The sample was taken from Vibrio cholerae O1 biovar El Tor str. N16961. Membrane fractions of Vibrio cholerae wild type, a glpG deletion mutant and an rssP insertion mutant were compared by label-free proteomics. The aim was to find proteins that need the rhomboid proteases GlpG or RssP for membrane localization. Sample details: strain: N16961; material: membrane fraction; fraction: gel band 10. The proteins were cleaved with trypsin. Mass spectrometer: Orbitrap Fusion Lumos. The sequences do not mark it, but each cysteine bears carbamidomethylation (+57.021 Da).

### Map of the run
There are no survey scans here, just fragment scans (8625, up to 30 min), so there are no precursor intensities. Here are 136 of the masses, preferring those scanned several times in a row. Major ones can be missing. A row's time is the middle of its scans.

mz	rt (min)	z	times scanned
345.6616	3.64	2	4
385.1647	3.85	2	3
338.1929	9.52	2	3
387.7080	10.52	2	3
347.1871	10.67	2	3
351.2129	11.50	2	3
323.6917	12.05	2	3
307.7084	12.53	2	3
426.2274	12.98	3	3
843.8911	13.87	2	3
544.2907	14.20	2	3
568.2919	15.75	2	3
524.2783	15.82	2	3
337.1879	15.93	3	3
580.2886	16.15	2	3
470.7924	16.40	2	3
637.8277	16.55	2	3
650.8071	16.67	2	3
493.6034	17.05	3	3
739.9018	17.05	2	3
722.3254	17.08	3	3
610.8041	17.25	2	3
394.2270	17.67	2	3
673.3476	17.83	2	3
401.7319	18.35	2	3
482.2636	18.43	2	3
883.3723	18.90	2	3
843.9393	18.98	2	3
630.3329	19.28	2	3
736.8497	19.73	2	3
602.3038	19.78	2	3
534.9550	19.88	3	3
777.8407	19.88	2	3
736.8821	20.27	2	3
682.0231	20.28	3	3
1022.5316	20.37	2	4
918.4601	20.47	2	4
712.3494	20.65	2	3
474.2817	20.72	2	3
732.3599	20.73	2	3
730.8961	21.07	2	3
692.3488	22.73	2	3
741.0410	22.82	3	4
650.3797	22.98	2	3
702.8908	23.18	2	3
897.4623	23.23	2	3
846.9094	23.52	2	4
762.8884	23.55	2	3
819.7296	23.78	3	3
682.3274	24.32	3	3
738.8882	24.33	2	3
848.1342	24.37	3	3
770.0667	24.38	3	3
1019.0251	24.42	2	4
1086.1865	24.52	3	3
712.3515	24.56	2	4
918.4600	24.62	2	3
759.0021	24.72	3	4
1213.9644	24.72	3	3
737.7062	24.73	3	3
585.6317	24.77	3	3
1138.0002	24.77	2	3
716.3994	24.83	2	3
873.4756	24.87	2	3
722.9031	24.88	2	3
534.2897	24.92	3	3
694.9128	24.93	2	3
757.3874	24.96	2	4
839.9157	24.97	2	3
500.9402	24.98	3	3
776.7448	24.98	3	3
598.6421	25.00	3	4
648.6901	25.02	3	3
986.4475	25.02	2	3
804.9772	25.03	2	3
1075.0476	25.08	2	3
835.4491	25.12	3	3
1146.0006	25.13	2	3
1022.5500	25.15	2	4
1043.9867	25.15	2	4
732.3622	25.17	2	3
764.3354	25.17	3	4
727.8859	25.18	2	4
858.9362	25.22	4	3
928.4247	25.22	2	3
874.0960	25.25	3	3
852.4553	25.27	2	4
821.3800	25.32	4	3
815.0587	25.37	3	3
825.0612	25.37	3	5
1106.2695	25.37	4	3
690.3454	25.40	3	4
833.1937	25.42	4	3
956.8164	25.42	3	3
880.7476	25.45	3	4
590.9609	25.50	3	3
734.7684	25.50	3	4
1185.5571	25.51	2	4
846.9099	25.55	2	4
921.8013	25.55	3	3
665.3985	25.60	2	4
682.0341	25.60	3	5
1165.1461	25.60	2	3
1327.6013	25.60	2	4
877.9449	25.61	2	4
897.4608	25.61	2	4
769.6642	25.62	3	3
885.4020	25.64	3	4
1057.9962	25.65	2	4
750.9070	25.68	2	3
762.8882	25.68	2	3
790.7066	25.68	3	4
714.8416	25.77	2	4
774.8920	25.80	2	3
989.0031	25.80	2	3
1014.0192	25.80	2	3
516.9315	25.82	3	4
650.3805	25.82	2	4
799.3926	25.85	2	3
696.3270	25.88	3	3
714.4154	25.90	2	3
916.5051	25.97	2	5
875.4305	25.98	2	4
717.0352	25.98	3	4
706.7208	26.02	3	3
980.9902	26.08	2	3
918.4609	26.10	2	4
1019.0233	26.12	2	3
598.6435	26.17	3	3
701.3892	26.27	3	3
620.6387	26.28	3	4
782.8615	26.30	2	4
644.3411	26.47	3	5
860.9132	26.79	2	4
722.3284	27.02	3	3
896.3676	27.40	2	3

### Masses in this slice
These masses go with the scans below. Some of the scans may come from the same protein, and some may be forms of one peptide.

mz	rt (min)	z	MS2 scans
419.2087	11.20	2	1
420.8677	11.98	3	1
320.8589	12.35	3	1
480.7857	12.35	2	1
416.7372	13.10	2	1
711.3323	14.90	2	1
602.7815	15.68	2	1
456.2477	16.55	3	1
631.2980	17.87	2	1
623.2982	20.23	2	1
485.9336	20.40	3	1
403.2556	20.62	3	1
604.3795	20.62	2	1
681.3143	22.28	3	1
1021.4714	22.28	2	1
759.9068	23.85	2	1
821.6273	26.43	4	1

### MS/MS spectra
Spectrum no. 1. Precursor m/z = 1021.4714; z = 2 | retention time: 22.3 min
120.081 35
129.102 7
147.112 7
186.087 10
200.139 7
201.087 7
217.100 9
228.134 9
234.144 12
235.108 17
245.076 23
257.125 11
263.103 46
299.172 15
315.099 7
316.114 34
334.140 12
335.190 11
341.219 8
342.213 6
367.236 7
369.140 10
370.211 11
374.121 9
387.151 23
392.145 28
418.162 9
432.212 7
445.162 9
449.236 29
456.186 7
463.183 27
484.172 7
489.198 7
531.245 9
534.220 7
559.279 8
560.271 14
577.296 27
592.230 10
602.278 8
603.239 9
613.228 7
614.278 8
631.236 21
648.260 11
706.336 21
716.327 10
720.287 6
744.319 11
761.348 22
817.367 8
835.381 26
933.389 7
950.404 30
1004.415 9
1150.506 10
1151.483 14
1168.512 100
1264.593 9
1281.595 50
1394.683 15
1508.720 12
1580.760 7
Fragment assignments: 120.08 -> imm(F); 129.10 -> y1-H2O; 147.11 -> y1; 186.09 -> AN internal; 200.14 -> NL-CO internal; 201.09 -> EA internal; 228.13 -> NL internal; 234.14 -> y2; 235.11 -> a2; 245.08 -> DE internal; 257.13 -> AAN internal; 263.10 -> b2; 299.17 -> ANL internal; 316.11 -> DEA internal; 334.14 -> FAD internal; 335.19 -> y3; 341.22 -> NLI internal; 369.14 -> EEQ-H2O internal; 370.21 -> AANL internal; 374.12 -> DEE internal; 387.15 -> EEQ internal; 392.15 -> b3; 432.21 -> y4-NH3; 449.24 -> y4; 463.18 -> b4; 534.22 -> b5; 559.28 -> y5-H2O; 560.27 -> y5-NH3; 577.30 -> y5; 631.24 -> b6-NH3; 648.26 -> b6; 706.34 -> y6; 744.32 -> b7-NH3; 761.35 -> b7; 817.37 -> y7-H2O; 835.38 -> y7; 933.39 -> y8-NH3; 950.40 -> y8; 1004.42 -> y9-NH3; 1150.51 -> y10-H2O; 1151.48 -> y10-NH3; 1168.51 -> y10; 1281.60 -> y11; 1394.68 -> y12; 1508.72 -> y13
Leading candidate: FDEAANLIFADEEQNTSK
Assignment confidence: 99%
Protein: Cytochrome c oxidase, subunit CcoQ (VC_1440, Q9KS21)

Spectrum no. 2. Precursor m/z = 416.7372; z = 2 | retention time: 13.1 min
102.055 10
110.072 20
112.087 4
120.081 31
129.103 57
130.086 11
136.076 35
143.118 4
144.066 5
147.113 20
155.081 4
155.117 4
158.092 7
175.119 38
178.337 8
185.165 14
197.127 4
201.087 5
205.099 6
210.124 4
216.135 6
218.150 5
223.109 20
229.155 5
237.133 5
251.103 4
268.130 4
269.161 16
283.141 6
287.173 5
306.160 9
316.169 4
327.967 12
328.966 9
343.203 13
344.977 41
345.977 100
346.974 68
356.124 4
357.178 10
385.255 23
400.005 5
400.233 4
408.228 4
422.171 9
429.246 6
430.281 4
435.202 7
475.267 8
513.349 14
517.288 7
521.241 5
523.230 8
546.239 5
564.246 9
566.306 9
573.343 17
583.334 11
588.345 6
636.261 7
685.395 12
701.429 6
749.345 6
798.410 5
Fragment assignments: 112.09 -> imm(R-NH3); 120.08 -> imm(F); 158.09 -> y1-NH3; 175.12 -> y1; 205.10 -> b2; 343.20 -> y6^2+; 385.26 -> y3; 408.23 -> p-NH3^2+; 513.35 -> y4; 685.40 -> y6
Leading candidate: FGDKPLR
Assignment confidence: 98%
Protein: Cell division protein ZipA (zipA, Q9KTD2)

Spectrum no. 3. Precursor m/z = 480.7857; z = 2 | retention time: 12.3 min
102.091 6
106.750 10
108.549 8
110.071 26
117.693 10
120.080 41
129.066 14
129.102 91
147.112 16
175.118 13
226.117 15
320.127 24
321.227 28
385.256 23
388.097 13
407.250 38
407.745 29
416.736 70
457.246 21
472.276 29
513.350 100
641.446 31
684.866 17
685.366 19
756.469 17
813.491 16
Relative to scan 2, the neutral mass is about 128.10 Da heavier. Moved by the same mass, divided by the ion's charge: scan 2's y3 to 513.35 (y4 here), y4 to 641.45 (y5 here), y6 to 813.49 (y7 here), y6^2+ to 407.25 (y7^2+ here).
Fragment assignments: 120.08 -> imm(F); 129.10 -> y1-H2O; 147.11 -> y1; 320.13 -> b3; 321.23 -> y5^2+; 407.25 -> y7^2+; 472.28 -> p-NH3^2+; 513.35 -> y4; 641.45 -> y5; 756.47 -> y6; 813.49 -> y7
Leading candidate: FGDKPLRK
Assignment confidence: 99%
Protein: Cell division protein ZipA (zipA, Q9KTD2)

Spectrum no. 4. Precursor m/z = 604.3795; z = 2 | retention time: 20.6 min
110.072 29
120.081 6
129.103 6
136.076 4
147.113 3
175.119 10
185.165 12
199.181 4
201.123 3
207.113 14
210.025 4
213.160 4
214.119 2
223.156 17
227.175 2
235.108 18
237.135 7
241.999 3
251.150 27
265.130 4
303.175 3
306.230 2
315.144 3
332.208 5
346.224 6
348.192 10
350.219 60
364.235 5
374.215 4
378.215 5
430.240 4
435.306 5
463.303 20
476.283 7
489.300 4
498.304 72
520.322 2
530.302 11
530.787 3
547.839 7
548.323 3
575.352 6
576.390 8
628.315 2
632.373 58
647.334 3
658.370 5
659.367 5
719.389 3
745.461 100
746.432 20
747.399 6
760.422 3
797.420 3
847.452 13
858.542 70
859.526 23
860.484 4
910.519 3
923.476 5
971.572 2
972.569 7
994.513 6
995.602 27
Fragment assignments: 110.07 -> imm(H); 175.12 -> y1; 185.17 -> a2; 199.18 -> LL-CO internal; 213.16 -> b2; 223.16 -> HL-CO internal; 227.18 -> LL internal; 237.14 -> VH internal; 251.15 -> HL internal; 332.21 -> b3-H2O; 350.22 -> b3; 364.24 -> HLL internal; 435.31 -> a4; 463.30 -> b4; 476.28 -> y4; 489.30 -> y9-H2O^2+; 498.30 -> y9^2+; 547.84 -> y10^2+; 575.35 -> y5; 576.39 -> b5; 632.37 -> y6; 745.46 -> y7; 858.54 -> y8; 995.60 -> y9
Leading candidate: IVHLLGVSTLR
Assignment confidence: 99%
Protein: Lipopolysaccharide/O-antigen transport protein (VC_0246, Q9KVA3)

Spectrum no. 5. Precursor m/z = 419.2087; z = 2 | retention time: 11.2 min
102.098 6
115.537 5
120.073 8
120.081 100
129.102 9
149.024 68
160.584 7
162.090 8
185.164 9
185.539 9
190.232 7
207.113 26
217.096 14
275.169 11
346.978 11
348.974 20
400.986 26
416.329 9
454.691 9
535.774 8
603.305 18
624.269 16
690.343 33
Fragment assignments: 120.08 -> imm(F); 129.10 -> y1-H2O; 207.11 -> a2; 217.10 -> b2-H2O; 275.17 -> y2; 603.31 -> y5; 690.34 -> y6
Leading candidate: FSAQEQK
Assignment confidence: 95%
Protein: CinA-like protein (VC_1252, Q9KSK4)

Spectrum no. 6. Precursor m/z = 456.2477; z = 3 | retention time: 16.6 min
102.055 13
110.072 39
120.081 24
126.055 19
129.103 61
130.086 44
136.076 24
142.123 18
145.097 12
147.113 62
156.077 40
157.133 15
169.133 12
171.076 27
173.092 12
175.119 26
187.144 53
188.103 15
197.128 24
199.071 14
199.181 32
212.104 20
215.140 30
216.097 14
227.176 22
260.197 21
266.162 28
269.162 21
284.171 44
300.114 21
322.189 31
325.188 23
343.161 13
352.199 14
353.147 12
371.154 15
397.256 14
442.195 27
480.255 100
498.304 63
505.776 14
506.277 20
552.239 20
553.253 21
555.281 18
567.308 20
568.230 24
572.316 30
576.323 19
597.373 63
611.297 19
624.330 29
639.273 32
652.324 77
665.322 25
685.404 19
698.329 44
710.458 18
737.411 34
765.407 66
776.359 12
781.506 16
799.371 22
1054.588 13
Fragment assignments: 102.06 -> imm(E); 110.07 -> imm(H); 129.10 -> y1-H2O; 130.09 -> y1-NH3; 147.11 -> y1; 188.10 -> a2; 199.07 -> b2-NH3; 216.10 -> b2; 266.16 -> y2-H2O; 284.17 -> y2; 352.20 -> y10^3+; 353.15 -> b4-NH3; 371.15 -> PGSE internal; 397.26 -> y3; 442.20 -> PGSEA internal; 498.30 -> y4; 555.28 -> PGSEAL internal; 568.23 -> b6-H2O; 576.32 -> y11^2+; 597.37 -> y5; 639.27 -> b7-H2O; 710.46 -> y6; 1054.59 -> y10
Leading candidate: QSPGSEALVTLHK
Assignment confidence: 99%
Protein: HTH cro/C1-type domain-containing protein (VC_1803, Q9KR43)

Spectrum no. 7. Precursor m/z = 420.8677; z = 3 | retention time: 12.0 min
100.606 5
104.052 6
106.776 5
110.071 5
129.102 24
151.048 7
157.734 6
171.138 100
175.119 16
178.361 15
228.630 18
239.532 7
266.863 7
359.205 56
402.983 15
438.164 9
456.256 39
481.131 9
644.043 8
Fragment assignments: 104.05 -> imm(M); 175.12 -> y1; 228.63 -> y4^2+; 359.21 -> b3; 456.26 -> y4
Leading candidate: MKVESDDPPSR
Assignment confidence: 90%
Protein: Cell division protein ZipA (zipA, Q9KTD2)

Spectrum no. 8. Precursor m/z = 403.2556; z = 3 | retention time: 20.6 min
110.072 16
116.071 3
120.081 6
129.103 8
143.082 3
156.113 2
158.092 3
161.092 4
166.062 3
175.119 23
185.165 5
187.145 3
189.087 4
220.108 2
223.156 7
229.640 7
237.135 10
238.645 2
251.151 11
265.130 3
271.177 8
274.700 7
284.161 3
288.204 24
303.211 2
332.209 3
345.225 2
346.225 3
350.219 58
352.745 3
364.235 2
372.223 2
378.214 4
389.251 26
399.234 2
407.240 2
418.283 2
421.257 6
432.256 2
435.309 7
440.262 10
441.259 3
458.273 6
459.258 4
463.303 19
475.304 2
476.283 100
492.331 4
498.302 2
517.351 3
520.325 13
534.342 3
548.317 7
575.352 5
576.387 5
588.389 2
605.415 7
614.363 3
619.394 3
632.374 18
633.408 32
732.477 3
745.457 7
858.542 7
The same neutral mass as scan 4, in a different charge state and at about the same time. The peaks in common include that scan's b5, y1, y4, y5, y6, y7, y8 and y9^2+.
Fragment assignments: 110.07 -> imm(H); 158.09 -> y1-NH3; 161.09 -> ST-CO internal; 175.12 -> y1; 185.17 -> a2; 189.09 -> ST internal; 223.16 -> HL-CO internal; 229.64 -> y4-H2O^2+; 237.14 -> VH internal; 238.65 -> y4^2+; 251.15 -> HL internal; 271.18 -> y2-NH3; 288.20 -> y2; 332.21 -> b3-H2O; 350.22 -> b3; 364.24 -> HLL internal; 372.22 -> y3-NH3; 389.25 -> y3; 421.26 -> y8-NH3^2+; 435.31 -> a4; 458.27 -> y4-H2O; 459.26 -> y4-NH3; 463.30 -> b4; 476.28 -> y4; 498.30 -> y9^2+; 575.35 -> y5; 576.39 -> b5; 605.42 -> a6; 614.36 -> y6-H2O; 632.37 -> y6; 633.41 -> b6; 732.48 -> b7; 745.46 -> y7; 858.54 -> y8
Leading candidate: IVHLLGVSTLR
Assignment confidence: 99%
Protein: Lipopolysaccharide/O-antigen transport protein (VC_0246, Q9KVA3)

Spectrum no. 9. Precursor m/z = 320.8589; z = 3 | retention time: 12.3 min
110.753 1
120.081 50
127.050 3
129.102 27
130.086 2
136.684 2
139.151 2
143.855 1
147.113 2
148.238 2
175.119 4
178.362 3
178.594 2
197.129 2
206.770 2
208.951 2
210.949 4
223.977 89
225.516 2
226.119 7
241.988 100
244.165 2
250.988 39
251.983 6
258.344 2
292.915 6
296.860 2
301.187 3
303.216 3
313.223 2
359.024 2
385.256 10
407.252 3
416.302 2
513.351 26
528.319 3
The same neutral mass as scan 3, in a different charge state and at about the same time. Recurring here: scan 3's y1, y4 and y7^2+.
Fragment assignments: 120.08 -> imm(F); 129.10 -> y1-H2O; 130.09 -> y1-NH3; 147.11 -> y1; 303.22 -> y2; 407.25 -> y7^2+; 416.30 -> y3; 513.35 -> y4
Leading candidate: FGDKPLRK
Assignment confidence: 99%
Protein: Cell division protein ZipA (zipA, Q9KTD2)

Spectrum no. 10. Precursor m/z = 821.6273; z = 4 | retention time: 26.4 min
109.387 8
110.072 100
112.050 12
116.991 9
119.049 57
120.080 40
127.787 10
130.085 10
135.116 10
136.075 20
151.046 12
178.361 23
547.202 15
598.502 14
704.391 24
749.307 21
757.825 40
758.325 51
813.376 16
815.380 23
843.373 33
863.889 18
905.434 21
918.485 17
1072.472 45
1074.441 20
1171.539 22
Fragment assignments: no ion series assigned
Leading candidate: unassigned

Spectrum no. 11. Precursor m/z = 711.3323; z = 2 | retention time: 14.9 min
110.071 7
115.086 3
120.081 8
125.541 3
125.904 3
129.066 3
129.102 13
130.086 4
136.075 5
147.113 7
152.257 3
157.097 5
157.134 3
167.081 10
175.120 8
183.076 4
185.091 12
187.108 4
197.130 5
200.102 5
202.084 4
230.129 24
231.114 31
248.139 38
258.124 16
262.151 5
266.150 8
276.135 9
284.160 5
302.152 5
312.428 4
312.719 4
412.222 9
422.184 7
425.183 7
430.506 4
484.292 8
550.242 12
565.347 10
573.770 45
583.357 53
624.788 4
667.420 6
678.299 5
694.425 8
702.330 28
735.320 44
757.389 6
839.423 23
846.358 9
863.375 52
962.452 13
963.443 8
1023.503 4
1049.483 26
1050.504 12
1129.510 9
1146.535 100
Fragment assignments: 120.08 -> imm(F); 157.10 -> PS-CO internal; 167.08 -> PS-H2O internal; 175.12 -> y1; 185.09 -> PS internal; 187.11 -> SV internal; 248.14 -> a2; 258.12 -> b2-H2O; 262.15 -> y2; 266.15 -> PSV-H2O internal; 276.14 -> b2; 284.16 -> PSV internal; 412.22 -> PSVQ internal; 422.18 -> y3; 550.24 -> y4; 573.77 -> y10^2+; 678.30 -> y5; 702.33 -> p-H2O^2+; 735.32 -> y6; 846.36 -> y7-NH3; 863.38 -> y7; 962.45 -> y8; 1049.48 -> y9; 1129.51 -> y10-NH3; 1146.54 -> y10
Leading candidate: QFPSVQGQQCSR
Assignment confidence: 99%
Protein: CinA-like protein (VC_1252, Q9KSK4)

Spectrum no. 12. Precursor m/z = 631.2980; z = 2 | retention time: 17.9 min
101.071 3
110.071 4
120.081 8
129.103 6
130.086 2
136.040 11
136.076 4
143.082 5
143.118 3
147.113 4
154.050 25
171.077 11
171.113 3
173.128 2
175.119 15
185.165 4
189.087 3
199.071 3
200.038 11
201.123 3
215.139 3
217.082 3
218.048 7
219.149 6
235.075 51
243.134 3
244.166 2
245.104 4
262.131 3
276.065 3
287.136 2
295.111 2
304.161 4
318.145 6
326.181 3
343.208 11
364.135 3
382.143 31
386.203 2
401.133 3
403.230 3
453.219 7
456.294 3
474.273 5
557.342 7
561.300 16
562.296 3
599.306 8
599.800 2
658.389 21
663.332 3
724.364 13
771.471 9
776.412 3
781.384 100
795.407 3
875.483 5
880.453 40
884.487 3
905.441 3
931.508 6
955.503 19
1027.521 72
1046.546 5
Fragment assignments: 120.08 -> imm(F); 136.08 -> imm(Y); 143.12 -> AV-CO internal; 171.08 -> b2-CH4SO; 171.11 -> AV internal; 175.12 -> y1; 235.08 -> b2; 287.14 -> y2-NH3; 295.11 -> M(ox)F internal; 304.16 -> y2; 318.15 -> b3-CH4SO; 364.14 -> b3-H2O; 382.14 -> b3; 386.20 -> y3-NH3; 403.23 -> y3; 474.27 -> y4; 561.30 -> y5; 724.36 -> y6; 781.38 -> y7; 880.45 -> y8; 1027.52 -> y9
Leading candidate: SM(ox)FVGYSAVER
Assignment confidence: 99%
Protein: CinA-like protein (VC_1252, Q9KSK4)

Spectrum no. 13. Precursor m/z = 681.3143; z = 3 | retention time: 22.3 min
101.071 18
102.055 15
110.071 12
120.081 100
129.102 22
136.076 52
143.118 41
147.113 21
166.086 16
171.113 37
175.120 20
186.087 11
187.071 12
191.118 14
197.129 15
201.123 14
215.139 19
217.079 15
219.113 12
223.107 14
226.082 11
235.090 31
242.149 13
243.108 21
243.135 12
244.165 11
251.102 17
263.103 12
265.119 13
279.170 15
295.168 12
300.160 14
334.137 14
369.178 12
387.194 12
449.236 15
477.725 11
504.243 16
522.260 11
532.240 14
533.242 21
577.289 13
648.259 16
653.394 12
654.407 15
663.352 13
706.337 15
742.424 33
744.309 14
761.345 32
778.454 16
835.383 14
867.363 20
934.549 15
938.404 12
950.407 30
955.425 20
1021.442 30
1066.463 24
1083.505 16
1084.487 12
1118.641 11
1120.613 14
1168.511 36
Same neutral mass as scan 1, at another charge and at about the same time. Recurring here: scan 1's b7, y1, y4, y5, y6, y7, y8 and y10.
Fragment assignments: 101.07 -> imm(Q); 102.06 -> imm(E); 120.08 -> imm(F); 129.10 -> y1-H2O; 147.11 -> y1; 263.10 -> b2; 334.14 -> FAD internal; 449.24 -> y4; 577.29 -> y5; 648.26 -> b6; 706.34 -> y6; 761.35 -> b7; 835.38 -> y7; 950.41 -> y8; 1021.44 -> y9; 1168.51 -> y10
Leading candidate: FDEAANLIFADEEQNTSK
Assignment confidence: 99%
Protein: Cytochrome c oxidase, subunit CcoQ (VC_1440, Q9KS21)

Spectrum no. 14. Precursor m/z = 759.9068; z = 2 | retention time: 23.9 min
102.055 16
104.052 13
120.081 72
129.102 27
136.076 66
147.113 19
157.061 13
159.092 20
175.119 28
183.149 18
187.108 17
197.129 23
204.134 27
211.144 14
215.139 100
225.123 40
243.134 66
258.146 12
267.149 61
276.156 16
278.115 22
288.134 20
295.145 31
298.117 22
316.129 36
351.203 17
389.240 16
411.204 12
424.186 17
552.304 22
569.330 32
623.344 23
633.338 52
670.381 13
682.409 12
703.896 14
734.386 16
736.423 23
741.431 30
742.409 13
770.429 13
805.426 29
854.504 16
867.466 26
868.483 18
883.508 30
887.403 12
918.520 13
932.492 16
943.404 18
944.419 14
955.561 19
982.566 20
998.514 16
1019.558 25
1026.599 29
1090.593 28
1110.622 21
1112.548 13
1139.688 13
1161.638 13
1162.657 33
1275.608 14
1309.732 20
Fragment assignments: 102.06 -> a1; 104.05 -> imm(M); 159.09 -> imm(W); 175.12 -> y1; 288.13 -> a2; 298.12 -> b2-H2O; 316.13 -> b2; 411.20 -> b3-H2O; 734.39 -> y6; 741.43 -> y7-CH4SO; 805.43 -> y7; 955.56 -> y9-CH4SO; 1019.56 -> y9; 1026.60 -> y10-CH4SO; 1090.59 -> y10; 1139.69 -> y11-CH4SO
Leading candidate: EWIATLAADM(ox)LLR
Assignment confidence: 90%
Protein: CinA-like protein (VC_1252, Q9KSK4)

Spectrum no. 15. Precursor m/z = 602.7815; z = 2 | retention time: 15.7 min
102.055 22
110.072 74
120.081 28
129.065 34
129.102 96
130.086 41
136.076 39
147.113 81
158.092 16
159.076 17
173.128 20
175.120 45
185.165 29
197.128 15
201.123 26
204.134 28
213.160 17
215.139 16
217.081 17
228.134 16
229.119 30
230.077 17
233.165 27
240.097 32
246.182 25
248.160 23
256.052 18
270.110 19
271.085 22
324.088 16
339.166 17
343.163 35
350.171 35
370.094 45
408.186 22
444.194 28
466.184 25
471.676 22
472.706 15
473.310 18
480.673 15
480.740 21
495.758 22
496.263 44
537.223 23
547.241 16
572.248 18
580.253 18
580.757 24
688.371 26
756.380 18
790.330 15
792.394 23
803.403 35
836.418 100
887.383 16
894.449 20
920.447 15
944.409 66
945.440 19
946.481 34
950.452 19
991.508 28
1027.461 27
Fragment assignments: 102.06 -> imm(E); 120.08 -> imm(F); 158.09 -> y1-NH3; 175.12 -> y1; 233.17 -> a2; 444.19 -> y7^2+; 472.71 -> y8^2+; 547.24 -> y4; 790.33 -> y6; 887.38 -> y7; 944.41 -> y8
Leading candidate: LFGPDQDQER
Assignment confidence: 90%
Protein: CinA-like protein (VC_1252, Q9KSK4)

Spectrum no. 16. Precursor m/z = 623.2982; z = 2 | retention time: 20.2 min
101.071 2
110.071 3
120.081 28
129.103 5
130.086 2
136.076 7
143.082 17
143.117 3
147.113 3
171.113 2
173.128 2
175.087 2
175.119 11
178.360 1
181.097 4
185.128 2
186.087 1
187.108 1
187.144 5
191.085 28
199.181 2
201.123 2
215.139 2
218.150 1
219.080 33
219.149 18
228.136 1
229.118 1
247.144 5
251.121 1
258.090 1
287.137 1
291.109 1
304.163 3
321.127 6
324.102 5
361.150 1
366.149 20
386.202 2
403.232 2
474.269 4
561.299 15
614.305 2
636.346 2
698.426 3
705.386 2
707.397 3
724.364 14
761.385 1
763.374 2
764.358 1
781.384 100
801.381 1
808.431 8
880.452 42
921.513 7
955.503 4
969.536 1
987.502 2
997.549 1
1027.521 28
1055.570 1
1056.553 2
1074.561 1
Against scan 12, the neutral mass is about 16.00 Da lighter. The peaks in common include scan 12's y2, y3, y4, y5, y6, y7, y8 and y9. Moved by the same mass: that scan's b2 to 219.08, b3 to 366.15.
Fragment assignments: 120.08 -> imm(F); 136.08 -> imm(Y); 143.12 -> AV-CO internal; 171.11 -> AV internal; 175.12 -> y1; 191.09 -> a2; 201.12 -> VE-CO internal; 219.08 -> b2; 219.15 -> FV-CO internal; 229.12 -> VE internal; 247.14 -> FV internal; 287.14 -> y2-NH3; 304.16 -> y2; 366.15 -> b3; 386.20 -> y3-NH3; 403.23 -> y3; 474.27 -> y4; 561.30 -> y5; 724.36 -> y6; 763.37 -> y7-H2O; 764.36 -> y7-NH3; 781.38 -> y7; 880.45 -> y8; 1027.52 -> y9
Leading candidate: SMFVGYSAVER
Assignment confidence: 99%
Protein: CinA-like protein (VC_1252, Q9KSK4)

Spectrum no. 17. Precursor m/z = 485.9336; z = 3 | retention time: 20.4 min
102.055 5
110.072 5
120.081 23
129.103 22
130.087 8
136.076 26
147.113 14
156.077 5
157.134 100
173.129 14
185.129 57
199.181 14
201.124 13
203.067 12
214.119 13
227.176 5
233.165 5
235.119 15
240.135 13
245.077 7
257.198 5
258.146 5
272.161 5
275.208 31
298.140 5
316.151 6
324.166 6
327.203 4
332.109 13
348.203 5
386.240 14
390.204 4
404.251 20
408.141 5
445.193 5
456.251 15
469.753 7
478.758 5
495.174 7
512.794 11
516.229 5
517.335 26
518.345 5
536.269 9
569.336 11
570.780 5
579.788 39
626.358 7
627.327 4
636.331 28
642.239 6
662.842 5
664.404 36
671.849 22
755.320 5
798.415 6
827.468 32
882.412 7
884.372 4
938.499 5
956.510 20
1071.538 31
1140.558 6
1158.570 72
Fragment assignments: 102.06 -> imm(E); 120.08 -> imm(F); 129.10 -> y1-H2O; 130.09 -> y1-NH3; 136.08 -> imm(Y); 147.11 -> y1; 157.13 -> a2; 173.13 -> LS-CO internal; 185.13 -> b2; 201.12 -> LS internal; 203.07 -> SD internal; 240.14 -> EK-H2O internal; 245.08 -> DE internal; 257.20 -> y2-H2O; 258.15 -> EK internal; 272.16 -> ALS internal; 275.21 -> y2; 298.14 -> LSD-H2O internal; 316.15 -> LSD internal; 332.11 -> SDE internal; 386.24 -> y3-H2O; 390.20 -> FIE internal; 404.25 -> y3; 408.14 -> DEY internal; 445.19 -> LSDE internal; 469.75 -> y7-H2O^2+; 478.76 -> y7^2+; 495.17 -> SDEY internal; 517.34 -> y4; 536.27 -> y8^2+; 570.78 -> y9-H2O^2+; 579.79 -> y9^2+; 627.33 -> y10-H2O^2+; 636.33 -> y10^2+; 662.84 -> y11-H2O^2+; 664.40 -> y5; 671.85 -> y11^2+; 827.47 -> y6; 938.50 -> y7-H2O; 956.51 -> y7; 1071.54 -> y8; 1140.56 -> y9-H2O; 1158.57 -> y9
Leading candidate: IALSDEYFIEKK
Assignment confidence: 90%
Protein: Citrate synthase (VC_2092, Q9KQA8)

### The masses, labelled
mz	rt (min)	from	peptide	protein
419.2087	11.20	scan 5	FSAQEQK	CinA-like protein (Q9KSK4)
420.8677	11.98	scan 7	MKVESDDPPSR	zipA
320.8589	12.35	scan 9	FGDKPLRK	zipA
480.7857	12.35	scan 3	FGDKPLRK	zipA
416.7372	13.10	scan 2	FGDKPLR	zipA
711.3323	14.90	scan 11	QFPSVQGQQCSR	CinA-like protein (Q9KSK4)
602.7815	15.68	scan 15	LFGPDQDQER	CinA-like protein (Q9KSK4)
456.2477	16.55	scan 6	QSPGSEALVTLHK	HTH cro/C1-type domain-containing protein (Q9KR43)
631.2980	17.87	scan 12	SM(ox)FVGYSAVER	CinA-like protein (Q9KSK4)
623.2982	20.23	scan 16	SMFVGYSAVER	CinA-like protein (Q9KSK4)
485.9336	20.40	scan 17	IALSDEYFIEKK	Citrate synthase (Q9KQA8)
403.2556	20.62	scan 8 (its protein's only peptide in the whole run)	IVHLLGVSTLR	Lipopolysaccharide/O-antigen transport protein (Q9KVA3) (rests on one peptide)
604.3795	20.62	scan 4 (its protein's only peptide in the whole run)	IVHLLGVSTLR	Lipopolysaccharide/O-antigen transport protein (Q9KVA3) (rests on one peptide)
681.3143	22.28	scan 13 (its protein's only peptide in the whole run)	FDEAANLIFADEEQNTSK	Cytochrome c oxidase, subunit CcoQ (Q9KS21) (rests on one peptide)
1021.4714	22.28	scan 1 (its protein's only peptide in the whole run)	FDEAANLIFADEEQNTSK	Cytochrome c oxidase, subunit CcoQ (Q9KS21) (rests on one peptide)
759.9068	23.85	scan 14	EWIATLAADM(ox)LLR	CinA-like protein (Q9KSK4)
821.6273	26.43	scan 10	no label	-

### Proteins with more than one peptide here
- Scans 2, 3, 7 and 9: 3 peptides of Cell division protein ZipA (zipA, Q9KTD2). These scans cover residues 35-53 of its 291 residues.
- Scans 5, 11, 12, 14, 15 and 16: 5 peptides of CinA-like protein (VC_1252, Q9KSK4). These scans cover residues 175-186, 225-234, 368-387 and 393-403 of its 415 residues.